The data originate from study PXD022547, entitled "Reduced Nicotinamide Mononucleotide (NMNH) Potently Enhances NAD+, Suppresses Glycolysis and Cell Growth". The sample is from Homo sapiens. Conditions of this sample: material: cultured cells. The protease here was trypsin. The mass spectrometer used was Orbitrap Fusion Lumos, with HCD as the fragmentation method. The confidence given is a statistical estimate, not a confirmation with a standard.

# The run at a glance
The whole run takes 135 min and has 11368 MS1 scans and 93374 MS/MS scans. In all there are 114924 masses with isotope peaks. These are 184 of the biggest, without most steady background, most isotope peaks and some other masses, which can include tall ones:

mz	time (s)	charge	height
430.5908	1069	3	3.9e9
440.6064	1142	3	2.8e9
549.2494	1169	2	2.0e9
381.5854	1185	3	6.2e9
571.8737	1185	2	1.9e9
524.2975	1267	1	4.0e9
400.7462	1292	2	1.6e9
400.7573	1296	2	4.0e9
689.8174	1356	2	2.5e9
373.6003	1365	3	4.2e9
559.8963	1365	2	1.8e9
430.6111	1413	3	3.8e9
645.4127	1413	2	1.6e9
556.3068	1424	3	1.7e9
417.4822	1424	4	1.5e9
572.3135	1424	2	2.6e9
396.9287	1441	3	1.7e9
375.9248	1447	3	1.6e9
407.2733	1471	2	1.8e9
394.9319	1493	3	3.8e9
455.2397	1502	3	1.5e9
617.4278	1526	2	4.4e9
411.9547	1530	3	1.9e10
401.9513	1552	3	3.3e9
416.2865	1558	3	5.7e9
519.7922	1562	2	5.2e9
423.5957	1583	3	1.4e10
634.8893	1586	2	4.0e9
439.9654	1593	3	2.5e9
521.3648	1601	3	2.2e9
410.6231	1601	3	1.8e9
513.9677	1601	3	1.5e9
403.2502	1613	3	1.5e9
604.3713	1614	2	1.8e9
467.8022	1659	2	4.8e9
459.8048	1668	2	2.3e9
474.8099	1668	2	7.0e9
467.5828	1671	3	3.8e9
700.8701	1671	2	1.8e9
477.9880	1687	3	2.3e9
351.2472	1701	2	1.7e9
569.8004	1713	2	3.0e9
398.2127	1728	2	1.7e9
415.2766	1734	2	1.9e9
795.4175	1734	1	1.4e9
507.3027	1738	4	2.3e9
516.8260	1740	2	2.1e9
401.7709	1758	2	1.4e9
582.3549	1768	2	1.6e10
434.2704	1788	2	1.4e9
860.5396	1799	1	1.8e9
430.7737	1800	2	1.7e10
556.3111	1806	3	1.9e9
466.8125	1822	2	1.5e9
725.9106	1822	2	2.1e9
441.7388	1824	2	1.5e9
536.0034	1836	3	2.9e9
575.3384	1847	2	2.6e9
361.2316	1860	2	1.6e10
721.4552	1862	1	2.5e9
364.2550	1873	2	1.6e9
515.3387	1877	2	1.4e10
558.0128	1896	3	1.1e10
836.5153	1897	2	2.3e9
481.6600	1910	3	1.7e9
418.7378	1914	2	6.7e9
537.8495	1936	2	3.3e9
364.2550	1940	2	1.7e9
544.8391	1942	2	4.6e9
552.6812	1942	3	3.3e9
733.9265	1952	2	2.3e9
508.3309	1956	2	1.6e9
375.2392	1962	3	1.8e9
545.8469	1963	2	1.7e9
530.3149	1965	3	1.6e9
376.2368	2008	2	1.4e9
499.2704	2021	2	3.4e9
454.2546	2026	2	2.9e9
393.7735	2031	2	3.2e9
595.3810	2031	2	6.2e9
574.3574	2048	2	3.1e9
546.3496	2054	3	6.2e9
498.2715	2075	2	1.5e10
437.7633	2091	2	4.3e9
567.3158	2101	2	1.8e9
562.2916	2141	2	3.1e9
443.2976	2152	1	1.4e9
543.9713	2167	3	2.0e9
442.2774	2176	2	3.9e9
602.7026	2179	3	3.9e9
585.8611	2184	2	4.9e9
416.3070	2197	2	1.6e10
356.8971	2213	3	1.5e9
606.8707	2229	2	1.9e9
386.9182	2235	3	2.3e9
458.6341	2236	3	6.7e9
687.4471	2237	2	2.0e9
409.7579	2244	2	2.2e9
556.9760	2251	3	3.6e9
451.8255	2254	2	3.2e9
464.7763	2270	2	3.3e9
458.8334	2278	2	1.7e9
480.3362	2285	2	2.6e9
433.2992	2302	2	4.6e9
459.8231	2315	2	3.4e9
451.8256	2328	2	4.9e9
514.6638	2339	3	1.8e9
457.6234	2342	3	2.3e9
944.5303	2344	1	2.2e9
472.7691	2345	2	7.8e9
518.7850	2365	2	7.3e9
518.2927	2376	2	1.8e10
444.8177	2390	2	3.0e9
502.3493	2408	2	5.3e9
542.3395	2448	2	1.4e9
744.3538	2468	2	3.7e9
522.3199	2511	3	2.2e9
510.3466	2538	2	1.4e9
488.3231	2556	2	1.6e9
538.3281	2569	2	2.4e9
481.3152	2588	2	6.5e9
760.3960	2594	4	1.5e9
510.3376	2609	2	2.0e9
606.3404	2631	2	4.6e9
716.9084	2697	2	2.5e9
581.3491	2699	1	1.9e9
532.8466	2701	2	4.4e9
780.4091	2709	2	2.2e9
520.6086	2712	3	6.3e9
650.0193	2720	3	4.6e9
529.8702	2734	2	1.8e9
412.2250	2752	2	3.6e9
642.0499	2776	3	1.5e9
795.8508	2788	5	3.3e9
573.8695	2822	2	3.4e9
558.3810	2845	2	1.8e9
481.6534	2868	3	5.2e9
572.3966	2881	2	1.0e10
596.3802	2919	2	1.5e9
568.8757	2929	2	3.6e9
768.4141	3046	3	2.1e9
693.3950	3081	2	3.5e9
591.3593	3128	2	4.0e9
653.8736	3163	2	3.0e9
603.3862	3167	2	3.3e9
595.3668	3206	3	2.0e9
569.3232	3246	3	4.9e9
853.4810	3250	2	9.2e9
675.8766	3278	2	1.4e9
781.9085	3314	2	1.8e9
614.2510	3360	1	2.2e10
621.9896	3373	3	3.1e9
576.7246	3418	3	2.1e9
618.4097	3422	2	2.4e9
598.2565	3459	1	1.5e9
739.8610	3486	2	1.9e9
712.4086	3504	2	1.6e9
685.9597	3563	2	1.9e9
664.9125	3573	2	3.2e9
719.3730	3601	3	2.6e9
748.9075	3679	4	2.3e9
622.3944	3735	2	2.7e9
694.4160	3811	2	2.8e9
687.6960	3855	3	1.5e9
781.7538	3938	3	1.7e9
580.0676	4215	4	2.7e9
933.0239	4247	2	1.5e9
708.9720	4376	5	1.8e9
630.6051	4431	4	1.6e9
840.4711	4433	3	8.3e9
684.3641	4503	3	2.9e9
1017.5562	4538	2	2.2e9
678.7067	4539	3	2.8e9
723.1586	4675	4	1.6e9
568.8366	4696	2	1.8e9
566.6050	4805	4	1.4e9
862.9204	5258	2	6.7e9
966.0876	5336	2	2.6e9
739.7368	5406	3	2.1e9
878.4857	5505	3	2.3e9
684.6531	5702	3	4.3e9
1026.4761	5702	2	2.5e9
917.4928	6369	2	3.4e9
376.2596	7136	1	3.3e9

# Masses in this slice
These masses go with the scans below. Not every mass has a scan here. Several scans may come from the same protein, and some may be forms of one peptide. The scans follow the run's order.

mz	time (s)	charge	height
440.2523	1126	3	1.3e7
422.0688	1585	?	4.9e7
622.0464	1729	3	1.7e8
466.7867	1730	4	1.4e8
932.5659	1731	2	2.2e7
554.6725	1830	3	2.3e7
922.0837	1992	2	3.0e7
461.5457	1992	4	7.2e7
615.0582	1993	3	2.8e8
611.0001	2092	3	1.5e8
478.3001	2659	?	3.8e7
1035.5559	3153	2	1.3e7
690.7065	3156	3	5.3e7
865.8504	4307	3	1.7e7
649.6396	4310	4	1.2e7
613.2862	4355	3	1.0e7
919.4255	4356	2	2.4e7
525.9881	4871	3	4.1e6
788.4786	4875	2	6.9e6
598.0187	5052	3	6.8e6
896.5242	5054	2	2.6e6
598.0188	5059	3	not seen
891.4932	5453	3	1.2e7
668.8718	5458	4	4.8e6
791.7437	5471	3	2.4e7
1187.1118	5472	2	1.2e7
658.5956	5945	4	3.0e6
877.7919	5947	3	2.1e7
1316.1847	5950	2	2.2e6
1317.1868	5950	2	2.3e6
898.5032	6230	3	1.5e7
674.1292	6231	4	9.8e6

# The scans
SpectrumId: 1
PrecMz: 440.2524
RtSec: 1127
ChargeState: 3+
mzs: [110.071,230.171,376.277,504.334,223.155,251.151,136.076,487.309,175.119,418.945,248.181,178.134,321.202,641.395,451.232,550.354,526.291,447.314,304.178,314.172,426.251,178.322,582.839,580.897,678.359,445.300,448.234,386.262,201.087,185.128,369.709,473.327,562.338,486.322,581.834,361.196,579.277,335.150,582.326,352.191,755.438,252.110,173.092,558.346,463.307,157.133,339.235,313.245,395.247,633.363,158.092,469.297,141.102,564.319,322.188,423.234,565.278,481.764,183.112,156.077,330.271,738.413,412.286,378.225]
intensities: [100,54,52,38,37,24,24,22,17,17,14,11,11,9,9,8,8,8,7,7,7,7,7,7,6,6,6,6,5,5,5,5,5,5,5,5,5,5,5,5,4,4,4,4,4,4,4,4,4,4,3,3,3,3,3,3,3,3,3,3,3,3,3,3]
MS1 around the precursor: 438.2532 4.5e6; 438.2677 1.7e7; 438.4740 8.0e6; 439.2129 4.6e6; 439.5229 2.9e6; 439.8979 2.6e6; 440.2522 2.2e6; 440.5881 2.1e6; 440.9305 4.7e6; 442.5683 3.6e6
Peak labels:
376.28  y(1)+
504.33  y(2)+
641.40  y(3)+
321.20  y(3)++
755.44  y(4)+
378.23  y(4)++
251.15  b(2)+
322.19  b(3)+
451.23  b(4)+
564.32  b(5)+
678.36  b(6)+
486.32  y(2)-H2O+
487.31  y(2)-NH3+
738.41  y(4)-NH3+
369.71  y(4)-NH3++
426.25  y(5)-NH3++
526.29  y(7)-NH3++
582.84  y(8)-NH3++
304.18  b(3)-H2O+
223.16  a(2)+
423.23  a(4)+
157.13  internal LA-CO
173.09  internal AE-CO
185.13  internal LA
201.09  internal AE
252.11  internal NH
314.17  internal LAE
110.07  imm H
230.17  intact tag
Best match: HLAELNHQK[+229.1629] (very strong, 99%)

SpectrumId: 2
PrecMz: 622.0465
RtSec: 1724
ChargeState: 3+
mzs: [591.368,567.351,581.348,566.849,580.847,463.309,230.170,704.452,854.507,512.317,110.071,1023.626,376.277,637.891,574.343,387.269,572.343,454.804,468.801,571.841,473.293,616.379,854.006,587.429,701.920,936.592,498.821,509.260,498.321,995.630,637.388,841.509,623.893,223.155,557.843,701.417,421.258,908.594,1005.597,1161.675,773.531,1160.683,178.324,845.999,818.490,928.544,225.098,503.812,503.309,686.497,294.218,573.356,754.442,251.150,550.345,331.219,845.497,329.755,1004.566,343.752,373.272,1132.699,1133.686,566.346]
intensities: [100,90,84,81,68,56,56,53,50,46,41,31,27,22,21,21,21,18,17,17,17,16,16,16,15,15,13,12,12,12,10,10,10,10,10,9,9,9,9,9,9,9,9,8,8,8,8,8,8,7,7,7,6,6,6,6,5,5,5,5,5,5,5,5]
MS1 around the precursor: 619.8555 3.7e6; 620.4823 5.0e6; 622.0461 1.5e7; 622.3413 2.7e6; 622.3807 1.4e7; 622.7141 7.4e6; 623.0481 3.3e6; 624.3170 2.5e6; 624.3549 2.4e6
Peak labels:
376.28  y(1)+
463.31  y(2)+
591.37  y(3)+
704.45  y(4)+
841.51  y(5)+
421.26  y(5)++
928.54  y(6)+
587.43  b(1)+
294.22  b(1)++
686.50  b(2)+
343.75  b(2)++
773.53  b(3)+
387.27  b(3)++
936.59  b(4)+
468.80  b(4)++
1023.63  b(5)+
512.32  b(5)++
1160.68  b(6)+
580.85  b(6)++
637.39  b(7)++
701.42  b(8)++
223.16  y(2)-H2O++
573.36  y(3)-H2O+
574.34  y(3)-NH3+
503.31  b(5)-H2O++
571.84  b(6)-H2O++
908.59  a(4)+
995.63  a(5)+
225.10  internal SH
251.15  internal HI
110.07  imm H
230.17  intact tag
503.81  b(5)-H2O++ isotope
572.34  b(6)-H2O++ isotope
581.35  b(6)++ isotope
701.92  b(8)++ isotope
Best match: [+229.1629]-K[+229.1629]VSYSHIQSK[+229.1629] (very strong, 99%)

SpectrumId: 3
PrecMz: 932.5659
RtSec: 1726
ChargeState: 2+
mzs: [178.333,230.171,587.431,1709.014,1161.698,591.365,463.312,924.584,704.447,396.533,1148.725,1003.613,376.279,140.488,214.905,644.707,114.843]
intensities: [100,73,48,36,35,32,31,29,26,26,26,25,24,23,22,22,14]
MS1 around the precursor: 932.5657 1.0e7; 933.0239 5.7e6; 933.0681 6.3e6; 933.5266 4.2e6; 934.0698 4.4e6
The same neutral mass as scan 2, in a different charge state and at about the same time. Shared peaks include that scan's b(1)+, y(1)+, y(2)+, y(3)+ and y(4)+.
Peak labels:
376.28  y(1)+
463.31  y(2)+
591.37  y(3)+
704.45  y(4)+
587.43  b(1)+
230.17  intact tag
Best match: [+229.1629]-K[+229.1629]VSYSHIQSK[+229.1629] (very strong, 99%)

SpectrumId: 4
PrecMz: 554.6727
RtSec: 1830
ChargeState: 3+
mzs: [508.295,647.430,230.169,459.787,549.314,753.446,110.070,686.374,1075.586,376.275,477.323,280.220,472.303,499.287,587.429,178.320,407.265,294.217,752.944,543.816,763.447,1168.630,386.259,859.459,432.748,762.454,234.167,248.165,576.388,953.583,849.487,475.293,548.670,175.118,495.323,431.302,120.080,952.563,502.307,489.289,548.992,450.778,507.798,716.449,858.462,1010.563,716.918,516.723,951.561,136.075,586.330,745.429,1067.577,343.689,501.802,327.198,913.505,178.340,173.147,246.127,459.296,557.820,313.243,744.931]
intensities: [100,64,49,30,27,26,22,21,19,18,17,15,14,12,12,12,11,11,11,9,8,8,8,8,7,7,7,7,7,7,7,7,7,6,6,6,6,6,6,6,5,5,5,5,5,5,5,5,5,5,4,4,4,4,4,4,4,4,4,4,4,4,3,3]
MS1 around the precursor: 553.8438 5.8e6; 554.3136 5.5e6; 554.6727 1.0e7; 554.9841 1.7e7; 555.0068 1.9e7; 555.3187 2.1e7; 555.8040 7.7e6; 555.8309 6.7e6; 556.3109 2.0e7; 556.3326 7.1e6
Peak labels:
376.28  y(1)+
477.32  y(2)+
576.39  y(3)+
647.43  y(4)+
762.45  y(5)+
849.49  y(6)+
1075.59  y(8)+
587.43  b(1)+
294.22  b(1)++
407.27  b(3)++
450.78  b(4)++
508.30  b(5)++
543.82  b(6)++
745.43  y(5)-NH3+
499.29  b(5)-H2O++
548.67  prec-H2O+++
548.99  prec-NH3+++
230.17  intact tag
Best match: [+229.1629]-K[+229.1629]PESN[+0.9840]AVTK[+229.1629] (very strong, 99%)

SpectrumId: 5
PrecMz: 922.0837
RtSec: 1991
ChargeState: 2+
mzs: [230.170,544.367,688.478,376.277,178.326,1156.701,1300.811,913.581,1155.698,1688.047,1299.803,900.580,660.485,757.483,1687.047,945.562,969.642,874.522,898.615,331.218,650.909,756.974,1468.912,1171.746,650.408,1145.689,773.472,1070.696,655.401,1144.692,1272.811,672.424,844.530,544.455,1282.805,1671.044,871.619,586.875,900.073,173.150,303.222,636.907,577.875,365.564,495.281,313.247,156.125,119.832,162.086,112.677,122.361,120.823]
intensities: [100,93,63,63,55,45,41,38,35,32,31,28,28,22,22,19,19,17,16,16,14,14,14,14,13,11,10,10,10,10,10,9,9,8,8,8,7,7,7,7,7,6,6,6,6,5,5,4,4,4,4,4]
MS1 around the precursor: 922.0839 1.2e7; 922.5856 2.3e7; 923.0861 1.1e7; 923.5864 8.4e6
Peak labels:
376.28  y(1)+
544.37  y(3)+
672.42  y(4)+
773.47  y(5)+
874.52  y(6)+
945.56  y(7)+
1155.70  y(9)+
756.97  y(10)++
331.22  b(1)+
688.48  b(2)+
898.62  b(4)+
969.64  b(5)+
1070.70  b(6)+
1171.75  b(7)+
1299.80  b(8)+
650.41  b(8)++
655.40  y(4)-NH3+
303.22  a(1)+
660.49  a(2)+
913.58  prec-NH3++
230.17  intact tag
650.91  b(8)++ isotope
1156.70  y(9)+ isotope
1300.81  b(8)+ isotope
Best match: [+229.1629]-TK[+229.1629]PLATTQPAK[+229.1629] (very strong, 99%)

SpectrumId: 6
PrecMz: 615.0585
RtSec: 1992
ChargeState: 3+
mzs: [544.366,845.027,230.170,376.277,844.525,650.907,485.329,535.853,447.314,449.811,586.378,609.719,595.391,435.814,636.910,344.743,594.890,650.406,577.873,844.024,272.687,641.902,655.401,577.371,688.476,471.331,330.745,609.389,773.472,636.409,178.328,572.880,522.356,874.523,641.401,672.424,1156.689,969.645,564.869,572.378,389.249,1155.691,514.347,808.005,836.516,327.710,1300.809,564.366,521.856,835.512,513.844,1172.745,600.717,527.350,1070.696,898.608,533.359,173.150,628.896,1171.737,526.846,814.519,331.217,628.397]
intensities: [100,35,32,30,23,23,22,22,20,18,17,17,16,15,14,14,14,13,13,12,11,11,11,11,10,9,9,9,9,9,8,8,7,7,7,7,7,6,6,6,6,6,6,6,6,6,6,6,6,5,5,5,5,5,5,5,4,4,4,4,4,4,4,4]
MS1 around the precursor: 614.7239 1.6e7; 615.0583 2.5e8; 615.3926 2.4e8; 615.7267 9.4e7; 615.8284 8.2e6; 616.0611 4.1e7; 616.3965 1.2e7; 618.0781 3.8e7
Same neutral mass as scan 5, in a different charge state and at about the same time. Recurring here: that scan's b(7)+, b(8)++, y(1)+, y(3)+, y(4)+, y(5)+, y(6)+ and y(9)+.
Peak labels:
376.28  y(1)+
447.31  y(2)+
544.37  y(3)+
272.69  y(3)++
672.42  y(4)+
773.47  y(5)+
874.52  y(6)+
1155.69  y(9)+
331.22  b(1)+
688.48  b(2)+
344.74  b(2)++
898.61  b(4)+
449.81  b(4)++
969.65  b(5)+
485.33  b(5)++
1070.70  b(6)+
535.85  b(6)++
1171.74  b(7)+
586.38  b(7)++
650.41  b(8)++
655.40  y(4)-NH3+
526.85  b(6)-H2O++
577.37  b(7)-H2O++
641.40  b(8)-H2O++
609.39  prec-NH3+++
230.17  intact tag
527.35  b(6)-H2O++ isotope
577.87  b(7)-H2O++ isotope
609.72  prec-NH3+++ isotope
1156.69  y(9)+ isotope
1172.75  b(7)+ isotope
Best match: [+229.1629]-TK[+229.1629]PLATTQPAK[+229.1629] (very strong, 99%)

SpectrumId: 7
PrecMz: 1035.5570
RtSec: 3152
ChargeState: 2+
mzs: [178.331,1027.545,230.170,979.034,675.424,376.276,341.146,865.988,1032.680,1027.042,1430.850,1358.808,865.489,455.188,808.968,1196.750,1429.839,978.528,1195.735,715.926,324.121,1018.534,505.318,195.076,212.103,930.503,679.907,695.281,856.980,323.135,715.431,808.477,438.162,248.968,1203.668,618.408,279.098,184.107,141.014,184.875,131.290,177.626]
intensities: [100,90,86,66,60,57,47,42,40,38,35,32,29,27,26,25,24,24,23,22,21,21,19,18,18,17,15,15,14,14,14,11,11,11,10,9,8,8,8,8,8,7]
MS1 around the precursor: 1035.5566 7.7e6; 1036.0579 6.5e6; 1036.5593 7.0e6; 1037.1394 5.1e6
Peak labels:
376.28  y(1)+
505.32  y(2)+
618.41  y(3)+
675.42  y(4)+
1032.68  y(5)+
1195.74  y(6)+
1358.81  y(7)+
679.91  y(7)++
1429.84  y(8)+
715.43  y(8)++
865.49  y(10)++
978.53  y(12)++
212.10  b(2)+
341.15  b(3)+
455.19  b(4)+
856.98  y(10)-NH3++
195.08  b(2)-NH3+
323.14  b(3)-H2O+
324.12  b(3)-NH3+
438.16  b(4)-NH3+
695.28  b(6)-NH3+
184.11  a(2)+
1027.04  prec-NH3++
230.17  intact tag
715.93  y(8)++ isotope
865.99  y(10)++ isotope
1027.55  prec-NH3++ isotope
1430.85  y(8)+ isotope
Best match: NPENWAYYK[+229.1629]GLEK[+229.1629] (very strong, 99%)

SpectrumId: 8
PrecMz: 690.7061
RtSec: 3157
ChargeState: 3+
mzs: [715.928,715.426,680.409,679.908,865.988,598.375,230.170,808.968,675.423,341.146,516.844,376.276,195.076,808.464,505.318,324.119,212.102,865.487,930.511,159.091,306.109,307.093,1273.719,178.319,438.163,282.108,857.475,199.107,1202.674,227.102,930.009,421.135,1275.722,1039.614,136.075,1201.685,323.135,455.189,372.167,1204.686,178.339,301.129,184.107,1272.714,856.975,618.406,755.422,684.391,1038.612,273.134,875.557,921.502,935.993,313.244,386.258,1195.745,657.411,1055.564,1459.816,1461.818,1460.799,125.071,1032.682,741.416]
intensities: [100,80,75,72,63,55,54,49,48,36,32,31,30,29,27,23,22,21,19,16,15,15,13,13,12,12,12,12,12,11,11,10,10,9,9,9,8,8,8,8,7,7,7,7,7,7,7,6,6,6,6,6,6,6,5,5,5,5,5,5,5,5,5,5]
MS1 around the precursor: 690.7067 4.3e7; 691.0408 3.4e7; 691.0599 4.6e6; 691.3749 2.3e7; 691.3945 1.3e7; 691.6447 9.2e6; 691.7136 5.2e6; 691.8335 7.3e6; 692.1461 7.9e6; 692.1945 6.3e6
Same neutral mass as scan 7, in a different charge state and at about the same time. Shared peaks include that scan's y(2)+, y(3)+, y(4)+, y(5)+, y(6)+, y(7)++, y(8)++ and y(10)++.
Peak labels:
376.28  y(1)+
505.32  y(2)+
618.41  y(3)+
675.42  y(4)+
1032.68  y(5)+
516.84  y(5)++
1195.75  y(6)+
598.38  y(6)++
679.91  y(7)++
715.43  y(8)++
808.46  y(9)++
865.49  y(10)++
930.01  y(11)++
212.10  b(2)+
341.15  b(3)+
455.19  b(4)+
657.41  y(4)-H2O+
856.98  y(10)-NH3++
921.50  y(11)-NH3++
195.08  b(2)-NH3+
323.14  b(3)-H2O+
324.12  b(3)-NH3+
438.16  b(4)-NH3+
184.11  a(2)+
199.11  internal PE-CO
227.10  internal PE
273.13  internal NW-CO
301.13  internal NW
372.17  internal NWA
684.39  internal YYK[+229.1629]
741.42  internal YYK[+229.1629]G
136.08  imm Y
159.09  imm W
230.17  intact tag
680.41  y(7)++ isotope
715.93  y(8)++ isotope
808.97  y(9)++ isotope
857.48  y(10)-NH3++ isotope
930.51  y(11)++ isotope
Best match: NPENWAYYK[+229.1629]GLEK[+229.1629] (very strong, 99%)

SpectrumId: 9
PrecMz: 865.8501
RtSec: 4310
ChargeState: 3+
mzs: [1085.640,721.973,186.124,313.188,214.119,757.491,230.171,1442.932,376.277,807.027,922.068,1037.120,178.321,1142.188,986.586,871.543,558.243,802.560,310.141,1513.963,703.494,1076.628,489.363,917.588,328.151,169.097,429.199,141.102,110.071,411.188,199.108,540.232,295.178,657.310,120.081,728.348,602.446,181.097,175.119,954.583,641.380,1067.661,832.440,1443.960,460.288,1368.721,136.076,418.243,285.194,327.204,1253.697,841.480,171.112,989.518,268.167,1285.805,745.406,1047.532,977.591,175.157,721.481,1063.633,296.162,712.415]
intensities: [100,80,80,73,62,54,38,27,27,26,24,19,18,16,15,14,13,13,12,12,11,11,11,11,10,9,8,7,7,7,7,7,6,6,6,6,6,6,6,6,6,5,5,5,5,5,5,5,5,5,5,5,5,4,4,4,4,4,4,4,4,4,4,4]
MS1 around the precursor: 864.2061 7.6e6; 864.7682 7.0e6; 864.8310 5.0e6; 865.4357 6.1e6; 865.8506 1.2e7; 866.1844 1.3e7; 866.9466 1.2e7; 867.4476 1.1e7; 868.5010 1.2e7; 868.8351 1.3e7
Peak labels:
376.28  y(1)+
489.36  y(2)+
602.45  y(3)+
703.49  y(4)+
802.56  y(5)+
917.59  y(6)+
1442.93  y(9)+
721.97  y(9)++
1513.96  y(10)+
757.49  y(10)++
807.03  y(11)++
871.54  y(12)++
922.07  y(13)++
986.59  y(14)++
1037.12  y(15)++
1085.64  y(16)++
1142.19  y(17)++
214.12  b(2)+
313.19  b(3)+
977.59  y(14)-H2O++
1076.63  y(16)-H2O++
295.18  b(3)-H2O+
296.16  b(3)-NH3+
186.12  a(2)+
285.19  a(3)+
141.10  internal AP-CO
169.10  internal AP
171.11  internal VA
181.10  internal PT-H2O
199.11  internal PT
268.17  internal VAP
310.14  internal PTE-H2O
328.15  internal PTE
429.20  internal PTET
558.24  internal PTETE
641.38  internal PAK[+229.1629]D
657.31  internal PTETEV
230.17  intact tag
Best match: NVVLPTETEVAPAK[+229.1629]DVTLLK[+229.1629] (very strong, 99%)

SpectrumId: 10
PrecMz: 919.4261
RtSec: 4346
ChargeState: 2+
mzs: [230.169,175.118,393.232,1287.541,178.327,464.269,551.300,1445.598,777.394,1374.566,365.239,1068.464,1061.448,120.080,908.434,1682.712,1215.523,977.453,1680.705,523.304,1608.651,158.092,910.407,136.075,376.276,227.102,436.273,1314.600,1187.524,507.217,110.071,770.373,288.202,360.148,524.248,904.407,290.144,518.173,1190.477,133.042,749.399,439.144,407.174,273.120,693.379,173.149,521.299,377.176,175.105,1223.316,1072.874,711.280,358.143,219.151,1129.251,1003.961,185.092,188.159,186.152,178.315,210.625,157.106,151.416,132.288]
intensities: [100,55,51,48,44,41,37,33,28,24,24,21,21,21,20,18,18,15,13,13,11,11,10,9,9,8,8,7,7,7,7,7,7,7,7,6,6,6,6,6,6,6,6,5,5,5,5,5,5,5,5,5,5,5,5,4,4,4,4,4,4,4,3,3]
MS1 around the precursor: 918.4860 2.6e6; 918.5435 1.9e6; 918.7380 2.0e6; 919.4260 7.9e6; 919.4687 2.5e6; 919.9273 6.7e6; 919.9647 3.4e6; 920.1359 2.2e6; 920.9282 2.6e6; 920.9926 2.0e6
Peak labels:
175.12  y(1)+
290.14  y(2)+
377.18  y(3)+
524.25  y(4)+
770.37  y(6)+
1061.45  y(8)+
1287.54  y(10)+
1374.57  y(11)+
1445.60  y(12)+
393.23  b(1)+
464.27  b(2)+
551.30  b(3)+
777.39  b(5)+
908.43  b(6)+
1068.46  b(7)+
1215.52  b(8)+
1314.60  b(9)+
157.11  y(1)-H2O+
158.09  y(1)-NH3+
273.12  y(2)-NH3+
360.15  y(3)-NH3+
507.22  y(4)-NH3+
365.24  a(1)+
436.27  a(2)+
523.30  a(3)+
749.40  a(5)+
185.09  internal SP
227.10  internal PE
358.14  internal PEM
407.17  internal C[+57.0215]FV
439.14  internal MC[+57.0215]F
518.17  internal PEMC[+57.0215]
120.08  imm F
133.04  imm C(cam)
136.08  imm Y
230.17  intact tag
Best match: [+229.1629]-YASPEMC[+57.0215]FVFSDR (very strong, 99%)

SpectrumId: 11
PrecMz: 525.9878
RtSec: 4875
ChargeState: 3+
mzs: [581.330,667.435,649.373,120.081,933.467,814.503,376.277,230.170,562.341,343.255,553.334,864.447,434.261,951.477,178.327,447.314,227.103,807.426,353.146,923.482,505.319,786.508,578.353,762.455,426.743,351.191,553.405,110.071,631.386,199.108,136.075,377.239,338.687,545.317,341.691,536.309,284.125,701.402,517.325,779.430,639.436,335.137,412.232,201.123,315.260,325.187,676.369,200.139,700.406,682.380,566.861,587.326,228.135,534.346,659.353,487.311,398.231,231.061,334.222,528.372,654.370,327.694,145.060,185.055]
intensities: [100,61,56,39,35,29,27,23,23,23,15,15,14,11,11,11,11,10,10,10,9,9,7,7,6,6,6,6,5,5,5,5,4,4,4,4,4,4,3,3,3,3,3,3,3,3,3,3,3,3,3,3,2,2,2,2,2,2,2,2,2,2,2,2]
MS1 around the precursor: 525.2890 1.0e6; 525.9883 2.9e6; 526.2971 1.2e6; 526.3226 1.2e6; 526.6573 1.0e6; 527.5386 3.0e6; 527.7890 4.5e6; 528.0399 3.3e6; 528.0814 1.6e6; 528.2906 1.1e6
Peak labels:
376.28  y(1)+
505.32  y(2)+
562.34  y(3)+
649.37  y(4)+
325.19  y(4)++
762.46  y(5)+
343.26  b(1)+
667.44  b(4)+
814.50  b(5)+
487.31  y(2)-H2O+
545.32  y(3)-NH3+
315.26  a(1)+
639.44  a(4)+
786.51  a(5)+
145.06  internal SG
200.14  internal LN-CO
201.12  internal LS
228.14  internal LN
120.08  imm F
230.17  intact tag
Best match: [+229.1629]-LPLNFLSGEK[+229.1629] (very strong, 99%)

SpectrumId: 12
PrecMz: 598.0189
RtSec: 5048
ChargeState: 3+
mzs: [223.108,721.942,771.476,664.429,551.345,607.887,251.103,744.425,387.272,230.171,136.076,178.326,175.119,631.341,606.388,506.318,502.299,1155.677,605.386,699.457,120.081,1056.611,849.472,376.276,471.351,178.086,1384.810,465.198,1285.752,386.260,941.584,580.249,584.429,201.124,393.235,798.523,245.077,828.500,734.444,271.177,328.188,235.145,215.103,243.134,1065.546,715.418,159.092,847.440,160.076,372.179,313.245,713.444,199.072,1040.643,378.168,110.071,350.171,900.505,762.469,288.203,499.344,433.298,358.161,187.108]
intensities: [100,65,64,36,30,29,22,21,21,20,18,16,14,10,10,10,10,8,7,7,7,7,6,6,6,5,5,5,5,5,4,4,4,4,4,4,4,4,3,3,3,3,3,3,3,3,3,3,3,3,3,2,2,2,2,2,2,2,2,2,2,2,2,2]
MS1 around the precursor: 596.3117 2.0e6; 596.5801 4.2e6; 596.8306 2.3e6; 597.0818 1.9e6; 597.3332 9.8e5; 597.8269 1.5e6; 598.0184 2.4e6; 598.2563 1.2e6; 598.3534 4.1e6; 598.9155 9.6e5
Peak labels:
175.12  y(1)+
288.20  y(2)+
387.27  y(3)+
502.30  y(4)+
631.34  y(5)+
744.43  y(6)+
551.35  y(7)++
607.89  y(8)++
664.43  y(9)++
721.94  y(10)++
771.48  y(11)++
251.10  b(2)+
350.17  b(3)+
465.20  b(4)+
271.18  y(2)-NH3+
762.47  y(11)-H2O++
223.11  a(2)+
187.11  internal VD-CO
215.10  internal VD
243.13  internal LE
245.08  internal ED
328.19  internal VDL
358.16  internal LED
378.17  internal YVD
471.35  internal LK[+229.1629]
584.43  internal LLK[+229.1629]
699.46  internal DLLK[+229.1629]
715.42  internal K[+229.1629]LED
136.08  imm Y
230.17  intact tag
Best match: SYVDLLK[+229.1629]LEDVLR (very strong, 99%)

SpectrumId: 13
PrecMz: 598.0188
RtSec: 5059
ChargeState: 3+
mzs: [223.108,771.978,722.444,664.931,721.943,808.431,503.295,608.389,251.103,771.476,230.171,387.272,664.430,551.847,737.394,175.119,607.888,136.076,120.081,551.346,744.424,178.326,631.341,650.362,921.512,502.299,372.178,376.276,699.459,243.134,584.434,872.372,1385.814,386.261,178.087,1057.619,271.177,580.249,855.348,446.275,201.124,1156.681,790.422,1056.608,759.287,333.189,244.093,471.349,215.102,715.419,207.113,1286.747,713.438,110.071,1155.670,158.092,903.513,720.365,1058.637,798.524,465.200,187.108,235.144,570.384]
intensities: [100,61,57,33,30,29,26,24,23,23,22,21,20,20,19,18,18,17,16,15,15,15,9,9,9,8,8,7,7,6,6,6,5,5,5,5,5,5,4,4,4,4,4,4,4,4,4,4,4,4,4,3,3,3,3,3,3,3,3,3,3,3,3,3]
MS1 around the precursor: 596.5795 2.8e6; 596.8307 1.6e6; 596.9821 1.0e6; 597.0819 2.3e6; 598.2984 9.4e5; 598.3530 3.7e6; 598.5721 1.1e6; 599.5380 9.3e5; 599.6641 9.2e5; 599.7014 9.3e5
Same precursor as scan 12 and at about the same time. Recurring here: scan 12's y(4)+, y(5)+, y(6)+, y(7)++, y(8)++, y(9)++, y(10)++ and y(11)++.
Peak labels:
175.12  y(1)+
387.27  y(3)+
502.30  y(4)+
631.34  y(5)+
744.42  y(6)+
551.35  y(7)++
607.89  y(8)++
664.43  y(9)++
721.94  y(10)++
771.48  y(11)++
251.10  b(2)+
465.20  b(4)+
158.09  y(1)-NH3+
271.18  y(2)-NH3+
223.11  a(2)+
187.11  internal VD-CO
215.10  internal VD
243.13  internal LE
471.35  internal LK[+229.1629]
584.43  internal LLK[+229.1629]
699.46  internal DLLK[+229.1629]
715.42  internal K[+229.1629]LED
136.08  imm Y
230.17  intact tag
551.85  y(7)++ isotope
608.39  y(8)++ isotope
Best match: SYVDLLK[+229.1629]LEDVLR (very strong, 99%)

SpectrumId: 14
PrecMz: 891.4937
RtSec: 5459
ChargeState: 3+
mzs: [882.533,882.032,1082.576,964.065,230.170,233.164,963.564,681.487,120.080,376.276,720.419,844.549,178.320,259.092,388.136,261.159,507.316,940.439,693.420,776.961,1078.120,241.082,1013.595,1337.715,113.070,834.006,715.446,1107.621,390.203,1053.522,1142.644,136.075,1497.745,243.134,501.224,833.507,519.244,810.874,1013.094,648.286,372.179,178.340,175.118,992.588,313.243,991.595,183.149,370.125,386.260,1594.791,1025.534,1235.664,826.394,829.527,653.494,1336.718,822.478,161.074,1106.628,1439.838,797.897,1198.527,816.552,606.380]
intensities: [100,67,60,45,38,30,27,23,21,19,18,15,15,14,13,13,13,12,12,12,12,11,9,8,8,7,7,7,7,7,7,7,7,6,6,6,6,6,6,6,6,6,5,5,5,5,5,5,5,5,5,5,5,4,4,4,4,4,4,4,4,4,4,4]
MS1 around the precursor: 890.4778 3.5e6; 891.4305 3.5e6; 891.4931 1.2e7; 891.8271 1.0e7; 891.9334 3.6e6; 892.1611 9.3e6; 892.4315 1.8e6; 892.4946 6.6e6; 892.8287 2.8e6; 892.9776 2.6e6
Peak labels:
376.28  y(1)+
507.32  y(2)+
606.38  y(3)+
693.42  y(4)+
1082.58  y(7)+
1439.84  y(8)+
720.42  y(8)++
776.96  y(9)++
833.51  y(10)++
882.03  y(11)++
963.56  y(12)++
1013.09  y(13)++
261.16  b(2)+
390.20  b(3)+
519.24  b(4)+
648.29  b(5)+
1025.53  b(15)-NH3++
233.16  a(2)+
241.08  internal EE-H2O
243.13  internal LE
259.09  internal EE
370.13  internal EEE-H2O
372.18  internal LEE
388.14  internal EEE
681.49  internal PLLK[+229.1629]
120.08  imm F
136.08  imm Y
230.17  intact tag
834.01  y(10)++ isotope
882.53  y(11)++ isotope
964.07  y(12)++ isotope
1013.60  y(13)++ isotope
Best match: FLEEEVYPLLK[+229.1629]PYESVMK[+229.1629] (very strong, 99%)

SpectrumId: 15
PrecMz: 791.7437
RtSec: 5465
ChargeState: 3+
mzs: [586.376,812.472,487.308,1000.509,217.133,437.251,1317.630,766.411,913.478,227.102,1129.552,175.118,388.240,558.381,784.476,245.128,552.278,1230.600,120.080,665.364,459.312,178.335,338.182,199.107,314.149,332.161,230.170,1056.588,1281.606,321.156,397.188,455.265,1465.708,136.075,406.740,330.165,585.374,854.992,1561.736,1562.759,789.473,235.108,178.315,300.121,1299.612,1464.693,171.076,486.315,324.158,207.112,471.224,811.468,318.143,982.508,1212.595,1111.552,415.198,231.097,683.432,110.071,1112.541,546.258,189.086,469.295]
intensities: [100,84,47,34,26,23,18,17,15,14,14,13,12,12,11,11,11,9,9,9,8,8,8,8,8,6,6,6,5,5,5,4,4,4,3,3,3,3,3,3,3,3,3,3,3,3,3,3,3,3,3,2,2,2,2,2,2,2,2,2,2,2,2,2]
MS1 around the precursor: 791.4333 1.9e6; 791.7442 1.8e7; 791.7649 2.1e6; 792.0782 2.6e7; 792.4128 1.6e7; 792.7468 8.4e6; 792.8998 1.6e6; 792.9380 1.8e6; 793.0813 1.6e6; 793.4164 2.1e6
Peak labels:
175.12  y(1)+
338.18  y(2)+
437.25  y(3)+
552.28  y(4)+
665.36  y(5)+
766.41  y(6)+
913.48  y(7)+
1000.51  y(8)+
1129.55  y(9)+
1230.60  y(10)+
1317.63  y(11)+
1464.69  y(12)+
388.24  b(2)+
487.31  b(3)+
586.38  b(4)+
683.43  b(5)+
812.47  b(6)+
1056.59  b(8)+
321.16  y(2)-NH3+
982.51  y(8)-H2O+
1111.55  y(9)-H2O+
1212.60  y(10)-H2O+
1299.61  y(11)-H2O+
469.30  b(3)-H2O+
459.31  a(3)+
558.38  a(4)+
784.48  a(6)+
171.08  internal ST-H2O
189.09  internal ST
199.11  internal PE-CO
207.11  internal FS-CO
217.13  internal PF-CO
227.10  internal PE
231.10  internal TE
235.11  internal FS
245.13  internal PF
314.15  internal PFS-H2O
324.16  internal PEP
330.17  internal TLD
332.16  internal PFS
471.22  internal PEPF
120.08  imm F
136.08  imm Y
230.17  intact tag
1465.71  y(12)+ isotope
Best match: [+229.1629]-GTVVPEPFSTESFTLDVYR (very strong, 99%)

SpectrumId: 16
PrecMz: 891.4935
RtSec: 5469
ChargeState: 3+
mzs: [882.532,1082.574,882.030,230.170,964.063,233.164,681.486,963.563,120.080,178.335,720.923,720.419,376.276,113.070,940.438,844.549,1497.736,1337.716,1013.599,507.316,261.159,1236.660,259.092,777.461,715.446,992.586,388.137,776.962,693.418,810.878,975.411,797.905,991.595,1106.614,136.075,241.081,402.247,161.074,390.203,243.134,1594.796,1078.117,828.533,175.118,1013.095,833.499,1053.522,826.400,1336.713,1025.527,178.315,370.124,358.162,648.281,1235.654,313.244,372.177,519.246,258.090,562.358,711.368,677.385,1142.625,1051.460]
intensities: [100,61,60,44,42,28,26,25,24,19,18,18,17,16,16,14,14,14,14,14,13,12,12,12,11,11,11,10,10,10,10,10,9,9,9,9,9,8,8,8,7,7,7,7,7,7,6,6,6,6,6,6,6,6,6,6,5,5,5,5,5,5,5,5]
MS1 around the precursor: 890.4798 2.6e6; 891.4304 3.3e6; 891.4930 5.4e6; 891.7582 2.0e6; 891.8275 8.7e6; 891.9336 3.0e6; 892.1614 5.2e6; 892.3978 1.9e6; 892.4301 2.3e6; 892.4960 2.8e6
Same precursor as scan 14 and at about the same time. Recurring here: scan 14's y(4)+, y(7)+, y(8)++, y(9)++, y(10)++, y(11)++, y(12)++ and y(13)++.
Peak labels:
376.28  y(1)+
507.32  y(2)+
693.42  y(4)+
1082.57  y(7)+
720.42  y(8)++
776.96  y(9)++
833.50  y(10)++
882.03  y(11)++
963.56  y(12)++
1013.10  y(13)++
261.16  b(2)+
390.20  b(3)+
519.25  b(4)+
648.28  b(5)+
1025.53  b(15)-NH3++
233.16  a(2)+
358.16  internal EEV
370.12  internal EEE-H2O
372.18  internal LEE
388.14  internal EEE
681.49  internal PLLK[+229.1629]
120.08  imm F
136.08  imm Y
230.17  intact tag
720.92  y(8)++ isotope
777.46  y(9)++ isotope
882.53  y(11)++ isotope
964.06  y(12)++ isotope
1013.60  y(13)++ isotope
Best match: FLEEEVYPLLK[+229.1629]PYESVMK[+229.1629] (very strong, 99%)

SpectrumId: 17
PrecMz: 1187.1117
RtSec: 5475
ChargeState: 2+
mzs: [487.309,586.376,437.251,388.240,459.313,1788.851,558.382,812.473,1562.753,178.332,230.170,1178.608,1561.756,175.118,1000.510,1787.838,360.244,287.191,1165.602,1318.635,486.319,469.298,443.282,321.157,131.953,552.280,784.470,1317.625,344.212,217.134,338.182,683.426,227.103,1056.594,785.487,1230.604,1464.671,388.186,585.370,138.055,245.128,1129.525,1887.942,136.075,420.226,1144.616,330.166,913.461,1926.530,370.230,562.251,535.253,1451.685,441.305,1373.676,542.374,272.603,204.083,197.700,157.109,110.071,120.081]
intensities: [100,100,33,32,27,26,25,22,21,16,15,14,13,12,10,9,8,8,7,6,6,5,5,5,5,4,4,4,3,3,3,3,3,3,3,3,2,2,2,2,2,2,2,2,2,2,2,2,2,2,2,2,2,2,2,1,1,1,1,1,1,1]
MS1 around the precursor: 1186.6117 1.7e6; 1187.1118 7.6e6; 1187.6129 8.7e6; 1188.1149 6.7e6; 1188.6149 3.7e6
The same neutral mass as scan 15, in a different charge state and at about the same time. Shared peaks include scan 15's b(8)+, y(1)+, y(2)+, y(3)+, y(4)+, y(8)+, y(10)+ and y(11)+.
Peak labels:
175.12  y(1)+
338.18  y(2)+
437.25  y(3)+
552.28  y(4)+
1000.51  y(8)+
1230.60  y(10)+
1317.63  y(11)+
1561.76  y(13)+
1787.84  y(15)+
287.19  b(1)+
388.24  b(2)+
487.31  b(3)+
586.38  b(4)+
683.43  b(5)+
812.47  b(6)+
1056.59  b(8)+
157.11  y(1)-H2O+
321.16  y(2)-NH3+
420.23  y(3)-NH3+
535.25  y(4)-NH3+
370.23  b(2)-H2O+
469.30  b(3)-H2O+
360.24  a(2)+
459.31  a(3)+
558.38  a(4)+
1178.61  prec-NH3++
217.13  internal PF-CO
227.10  internal PE
245.13  internal PF
330.17  internal TLD
562.25  internal PFSTE
120.08  imm F
136.08  imm Y
230.17  intact tag
1562.75  y(13)+ isotope
Best match: [+229.1629]-GTVVPEPFSTESFTLDVYR (very strong, 99%)

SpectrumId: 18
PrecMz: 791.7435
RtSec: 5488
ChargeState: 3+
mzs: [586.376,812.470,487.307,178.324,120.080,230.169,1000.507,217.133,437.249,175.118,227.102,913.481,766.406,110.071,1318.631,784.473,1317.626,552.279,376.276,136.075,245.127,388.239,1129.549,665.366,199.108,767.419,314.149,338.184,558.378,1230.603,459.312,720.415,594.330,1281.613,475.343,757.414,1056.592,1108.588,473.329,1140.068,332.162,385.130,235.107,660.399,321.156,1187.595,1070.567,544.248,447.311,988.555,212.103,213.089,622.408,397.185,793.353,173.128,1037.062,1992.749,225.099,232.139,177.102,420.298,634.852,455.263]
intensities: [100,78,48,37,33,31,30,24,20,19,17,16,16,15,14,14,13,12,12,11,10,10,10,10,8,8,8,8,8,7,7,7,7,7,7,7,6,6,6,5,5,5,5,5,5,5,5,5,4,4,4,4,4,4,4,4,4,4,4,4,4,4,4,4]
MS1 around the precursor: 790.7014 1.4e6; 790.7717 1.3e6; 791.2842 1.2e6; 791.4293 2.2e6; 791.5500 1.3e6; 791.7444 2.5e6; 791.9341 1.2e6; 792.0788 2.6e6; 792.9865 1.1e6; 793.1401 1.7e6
The same neutral mass as scan 17, at another charge and at about the same time. The peaks in common include that scan's b(8)+, y(1)+, y(2)+, y(3)+, y(4)+, y(8)+, y(10)+ and y(11)+.
Peak labels:
175.12  y(1)+
338.18  y(2)+
437.25  y(3)+
552.28  y(4)+
665.37  y(5)+
766.41  y(6)+
913.48  y(7)+
1000.51  y(8)+
1129.55  y(9)+
1230.60  y(10)+
1317.63  y(11)+
388.24  b(2)+
487.31  b(3)+
586.38  b(4)+
812.47  b(6)+
1056.59  b(8)+
321.16  y(2)-NH3+
459.31  a(3)+
558.38  a(4)+
784.47  a(6)+
199.11  internal PE-CO
217.13  internal PF-CO
227.10  internal PE
235.11  internal FS
245.13  internal PF
314.15  internal PFS-H2O
332.16  internal PFS
120.08  imm F
136.08  imm Y
230.17  intact tag
1318.63  y(11)+ isotope
Best match: [+229.1629]-GTVVPEPFSTESFTLDVYR (very strong, 99%)

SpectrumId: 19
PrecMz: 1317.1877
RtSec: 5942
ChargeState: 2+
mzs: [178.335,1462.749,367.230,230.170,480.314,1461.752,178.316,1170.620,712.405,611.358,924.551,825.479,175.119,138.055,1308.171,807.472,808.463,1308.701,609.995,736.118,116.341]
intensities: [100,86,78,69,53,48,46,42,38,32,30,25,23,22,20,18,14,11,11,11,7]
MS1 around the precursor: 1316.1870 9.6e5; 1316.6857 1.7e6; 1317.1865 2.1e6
Peak labels:
175.12  y(1)+
1461.75  y(12)+
367.23  b(1)+
480.31  b(2)+
611.36  b(3)+
712.41  b(4)+
825.48  b(5)+
924.55  b(6)+
1170.62  b(8)+
807.47  b(5)-H2O+
230.17  intact tag
1462.75  y(12)+ isotope
Best match: [+229.1629]-HLMTLVMDPLQTASVQWFER at M+2 (strong, 90%)

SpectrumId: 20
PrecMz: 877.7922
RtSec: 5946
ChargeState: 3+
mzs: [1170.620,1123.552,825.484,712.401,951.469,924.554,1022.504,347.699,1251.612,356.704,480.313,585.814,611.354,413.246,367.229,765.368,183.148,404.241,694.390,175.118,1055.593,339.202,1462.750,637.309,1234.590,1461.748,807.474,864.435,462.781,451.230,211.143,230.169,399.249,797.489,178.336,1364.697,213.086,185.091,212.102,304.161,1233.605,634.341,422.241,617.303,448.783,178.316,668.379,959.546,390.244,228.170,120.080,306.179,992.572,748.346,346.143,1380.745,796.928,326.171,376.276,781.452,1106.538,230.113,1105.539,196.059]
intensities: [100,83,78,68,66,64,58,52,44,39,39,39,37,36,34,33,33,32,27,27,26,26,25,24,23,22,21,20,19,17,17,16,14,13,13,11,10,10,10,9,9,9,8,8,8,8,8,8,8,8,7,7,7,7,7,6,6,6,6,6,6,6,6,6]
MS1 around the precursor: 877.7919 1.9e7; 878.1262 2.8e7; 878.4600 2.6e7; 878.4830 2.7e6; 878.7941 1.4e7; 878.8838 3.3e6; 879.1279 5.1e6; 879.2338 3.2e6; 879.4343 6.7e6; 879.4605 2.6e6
Peak labels:
175.12  y(1)+
304.16  y(2)+
451.23  y(3)+
637.31  y(4)+
765.37  y(5)+
864.44  y(6)+
951.47  y(7)+
1022.50  y(8)+
1123.55  y(9)+
1251.61  y(10)+
1364.70  y(11)+
1461.75  y(12)+
367.23  b(1)+
480.31  b(2)+
611.35  b(3)+
306.18  b(3)++
712.40  b(4)+
356.70  b(4)++
825.48  b(5)+
413.25  b(5)++
924.55  b(6)+
462.78  b(6)++
1055.59  b(7)+
1170.62  b(8)+
585.81  b(8)++
634.34  b(9)++
748.35  y(5)-NH3+
1105.54  y(9)-H2O+
1233.61  y(10)-H2O+
1234.59  y(10)-NH3+
617.30  y(10)-H2O++
694.39  b(4)-H2O+
347.70  b(4)-H2O++
807.47  b(5)-H2O+
404.24  b(5)-H2O++
796.93  b(12)-NH3++
797.49  a(5)+
183.15  internal PL-CO
185.09  internal DP-CO
211.14  internal PL
212.10  internal QT-H2O
213.09  internal DP
230.11  internal QT
326.17  internal DPL
339.20  internal PLQ
346.14  internal VMD
120.08  imm F
230.17  intact tag
1106.54  y(9)-H2O+ isotope
1462.75  y(12)+ isotope
Best match: [+229.1629]-HLMTLVMDPLQTASVQWFER (very strong, 99%)

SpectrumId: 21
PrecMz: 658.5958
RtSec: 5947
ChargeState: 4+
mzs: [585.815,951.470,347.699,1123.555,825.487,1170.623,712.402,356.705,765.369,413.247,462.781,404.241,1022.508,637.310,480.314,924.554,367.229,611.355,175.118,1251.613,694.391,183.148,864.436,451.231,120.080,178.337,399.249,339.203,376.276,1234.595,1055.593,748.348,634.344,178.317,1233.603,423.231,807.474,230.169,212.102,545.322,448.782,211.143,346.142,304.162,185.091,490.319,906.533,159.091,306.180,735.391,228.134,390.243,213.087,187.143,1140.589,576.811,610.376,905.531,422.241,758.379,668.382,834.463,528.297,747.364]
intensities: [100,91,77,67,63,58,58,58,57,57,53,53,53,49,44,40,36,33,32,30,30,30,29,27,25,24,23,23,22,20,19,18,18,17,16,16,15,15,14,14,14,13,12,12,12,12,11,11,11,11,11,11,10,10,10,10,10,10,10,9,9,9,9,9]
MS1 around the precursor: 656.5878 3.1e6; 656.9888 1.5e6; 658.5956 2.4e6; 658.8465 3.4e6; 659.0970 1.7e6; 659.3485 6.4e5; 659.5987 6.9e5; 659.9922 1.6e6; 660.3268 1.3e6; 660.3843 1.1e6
Same neutral mass as scan 20, in a different charge state and at about the same time. Shared peaks include scan 20's y(3)+, y(4)+, y(5)+, y(6)+, y(7)+, y(8)+, y(9)+ and y(10)+.
Peak labels:
175.12  y(1)+
304.16  y(2)+
451.23  y(3)+
637.31  y(4)+
765.37  y(5)+
864.44  y(6)+
951.47  y(7)+
1022.51  y(8)+
1123.56  y(9)+
1251.61  y(10)+
367.23  b(1)+
480.31  b(2)+
611.36  b(3)+
306.18  b(3)++
712.40  b(4)+
356.71  b(4)++
825.49  b(5)+
413.25  b(5)++
924.55  b(6)+
462.78  b(6)++
1055.59  b(7)+
528.30  b(7)++
1170.62  b(8)+
585.82  b(8)++
634.34  b(9)++
747.36  y(5)-H2O+
748.35  y(5)-NH3+
1233.60  y(10)-H2O+
1234.60  y(10)-NH3+
694.39  b(4)-H2O+
347.70  b(4)-H2O++
807.47  b(5)-H2O+
404.24  b(5)-H2O++
576.81  b(8)-H2O++
183.15  internal PL-CO
185.09  internal DP-CO
211.14  internal PL
213.09  internal DP
228.13  internal VQ
339.20  internal PLQ
346.14  internal VMD
120.08  imm F
159.09  imm W
230.17  intact tag
Best match: [+229.1629]-HLMTLVMDPLQTASVQWFER (very strong, 99%)

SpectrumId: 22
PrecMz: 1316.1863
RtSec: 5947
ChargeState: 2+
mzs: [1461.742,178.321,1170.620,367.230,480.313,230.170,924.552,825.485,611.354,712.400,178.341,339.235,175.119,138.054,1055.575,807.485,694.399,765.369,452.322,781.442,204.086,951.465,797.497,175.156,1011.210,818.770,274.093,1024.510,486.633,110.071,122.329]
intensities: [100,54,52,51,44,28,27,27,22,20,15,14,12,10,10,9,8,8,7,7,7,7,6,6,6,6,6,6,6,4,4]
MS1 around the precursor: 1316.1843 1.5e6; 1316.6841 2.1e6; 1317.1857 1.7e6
The same neutral mass as scan 20, in a different charge state and at about the same time. Shared peaks include that scan's b(4)+, b(5)+, b(6)+, b(8)+, y(1)+, y(5)+, y(7)+ and y(12)+.
Peak labels:
175.12  y(1)+
765.37  y(5)+
951.47  y(7)+
1461.74  y(12)+
367.23  b(1)+
480.31  b(2)+
611.35  b(3)+
712.40  b(4)+
825.49  b(5)+
924.55  b(6)+
1170.62  b(8)+
339.24  a(1)+
452.32  a(2)+
110.07  imm H
230.17  intact tag
Best match: [+229.1629]-HLMTLVMDPLQTASVQWFER (very strong, 99%)

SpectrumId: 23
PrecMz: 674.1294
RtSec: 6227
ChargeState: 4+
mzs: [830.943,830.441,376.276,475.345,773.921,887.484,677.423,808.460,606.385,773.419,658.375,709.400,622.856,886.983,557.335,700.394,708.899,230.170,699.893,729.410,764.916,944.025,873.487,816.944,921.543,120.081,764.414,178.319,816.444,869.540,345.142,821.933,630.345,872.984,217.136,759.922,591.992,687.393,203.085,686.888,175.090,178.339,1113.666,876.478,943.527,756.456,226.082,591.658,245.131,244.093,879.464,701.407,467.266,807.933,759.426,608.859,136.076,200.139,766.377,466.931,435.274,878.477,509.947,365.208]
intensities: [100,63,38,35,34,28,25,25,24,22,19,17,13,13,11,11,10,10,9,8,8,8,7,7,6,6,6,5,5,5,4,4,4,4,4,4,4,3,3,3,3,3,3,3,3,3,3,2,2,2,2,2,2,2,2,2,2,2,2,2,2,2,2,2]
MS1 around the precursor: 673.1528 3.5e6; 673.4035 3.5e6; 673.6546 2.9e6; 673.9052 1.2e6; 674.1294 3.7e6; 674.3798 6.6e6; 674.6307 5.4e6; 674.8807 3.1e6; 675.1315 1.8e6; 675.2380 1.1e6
Peak labels:
376.28  y(1)+
475.35  y(2)+
606.39  y(3)+
677.42  y(4)+
808.46  y(5)+
921.54  y(6)+
756.46  b(4)+
869.54  b(5)+
435.27  b(5)++
1113.67  b(7)+
557.34  b(7)++
622.86  b(8)++
658.38  b(9)++
708.90  b(10)++
773.42  b(11)++
830.44  b(12)++
886.98  b(13)++
943.53  b(14)++
699.89  b(10)-H2O++
764.41  b(11)-H2O++
821.93  b(12)-NH3++
878.48  b(13)-NH3++
175.09  internal MA-CO
203.09  internal MA
217.14  internal IM-CO
226.08  internal EN-H2O
244.09  internal EN
245.13  internal IM
345.14  internal TEN
120.08  imm F
230.17  intact tag
700.39  b(10)-H2O++ isotope
709.40  b(10)++ isotope
764.92  b(11)-H2O++ isotope
773.92  b(11)++ isotope
830.94  b(12)++ isotope
Best match: [+229.1629]-IRQELPFMATENIIMAMVK[+229.1629] (very strong, 99%)

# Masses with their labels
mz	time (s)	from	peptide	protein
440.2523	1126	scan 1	HLAELNHQK[+229.1629]	PSAP
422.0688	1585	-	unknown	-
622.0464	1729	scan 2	[+229.1629]-K[+229.1629]VSYSHIQSK[+229.1629]	MAP4
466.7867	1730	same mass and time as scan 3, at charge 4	[+229.1629]-K[+229.1629]VSYSHIQSK[+229.1629]	MAP4
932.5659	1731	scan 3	[+229.1629]-K[+229.1629]VSYSHIQSK[+229.1629]	MAP4
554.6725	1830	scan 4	[+229.1629]-K[+229.1629]PESN[+0.9840]AVTK[+229.1629]	MAP4
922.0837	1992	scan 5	[+229.1629]-TK[+229.1629]PLATTQPAK[+229.1629]	MAP4
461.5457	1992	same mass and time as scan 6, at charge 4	[+229.1629]-TK[+229.1629]PLATTQPAK[+229.1629]	MAP4
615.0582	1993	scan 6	[+229.1629]-TK[+229.1629]PLATTQPAK[+229.1629]	MAP4
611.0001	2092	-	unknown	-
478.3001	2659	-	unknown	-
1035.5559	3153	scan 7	NPENWAYYK[+229.1629]GLEK[+229.1629]	NAA15
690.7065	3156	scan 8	NPENWAYYK[+229.1629]GLEK[+229.1629]	NAA15
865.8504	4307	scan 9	NVVLPTETEVAPAK[+229.1629]DVTLLK[+229.1629]	MAP4
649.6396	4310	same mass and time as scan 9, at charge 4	NVVLPTETEVAPAK[+229.1629]DVTLLK[+229.1629]	MAP4
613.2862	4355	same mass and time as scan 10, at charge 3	[+229.1629]-YASPEMC[+57.0215]FVFSDR	ADSL
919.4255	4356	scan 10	[+229.1629]-YASPEMC[+57.0215]FVFSDR	ADSL
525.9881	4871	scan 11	[+229.1629]-LPLNFLSGEK[+229.1629]	NAA15
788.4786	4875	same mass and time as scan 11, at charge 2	[+229.1629]-LPLNFLSGEK[+229.1629]	NAA15
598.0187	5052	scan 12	SYVDLLK[+229.1629]LEDVLR	NAA15
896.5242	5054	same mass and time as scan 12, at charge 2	SYVDLLK[+229.1629]LEDVLR	NAA15
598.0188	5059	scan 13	SYVDLLK[+229.1629]LEDVLR	NAA15
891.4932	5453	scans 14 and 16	FLEEEVYPLLK[+229.1629]PYESVMK[+229.1629]	ADSL
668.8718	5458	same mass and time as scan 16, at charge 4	FLEEEVYPLLK[+229.1629]PYESVMK[+229.1629]	ADSL
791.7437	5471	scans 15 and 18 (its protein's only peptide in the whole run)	[+229.1629]-GTVVPEPFSTESFTLDVYR	ALG13 (rests on one peptide)
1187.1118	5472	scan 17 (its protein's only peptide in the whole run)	[+229.1629]-GTVVPEPFSTESFTLDVYR	ALG13 (rests on one peptide)
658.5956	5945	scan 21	[+229.1629]-HLMTLVMDPLQTASVQWFER	ADSL
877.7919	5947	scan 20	[+229.1629]-HLMTLVMDPLQTASVQWFER	ADSL
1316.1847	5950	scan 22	[+229.1629]-HLMTLVMDPLQTASVQWFER	ADSL
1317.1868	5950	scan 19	[+229.1629]-HLMTLVMDPLQTASVQWFER at M+2	ADSL
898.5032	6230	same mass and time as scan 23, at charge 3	[+229.1629]-IRQELPFMATENIIMAMVK[+229.1629]	ADSL
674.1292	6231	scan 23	[+229.1629]-IRQELPFMATENIIMAMVK[+229.1629]	ADSL

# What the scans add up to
- Scans 2, 3, 4, 5, 6 and 9: 4 peptides of Microtubule-associated protein 4 (MAP4, P27816). These scans cover residues 333-352, 701-711, 968-976 and 998-1007 of its 1152 residues.
- Scans 7, 8, 11, 12 and 13: 3 peptides of N-alpha-acetyltransferase 15, NatA auxiliary subunit (NAA15, Q9BXJ9). These scans cover residues 254-266, 296-305 and 537-549 of its 866 residues.
- Scans 10, 14, 16, 19, 20, 21, 22 and 23: 4 peptides of Adenylosuccinate lyase (ADSL, P30566). These scans cover residues 21-33, 310-329, 373-391 and 460-477 of its 484 residues.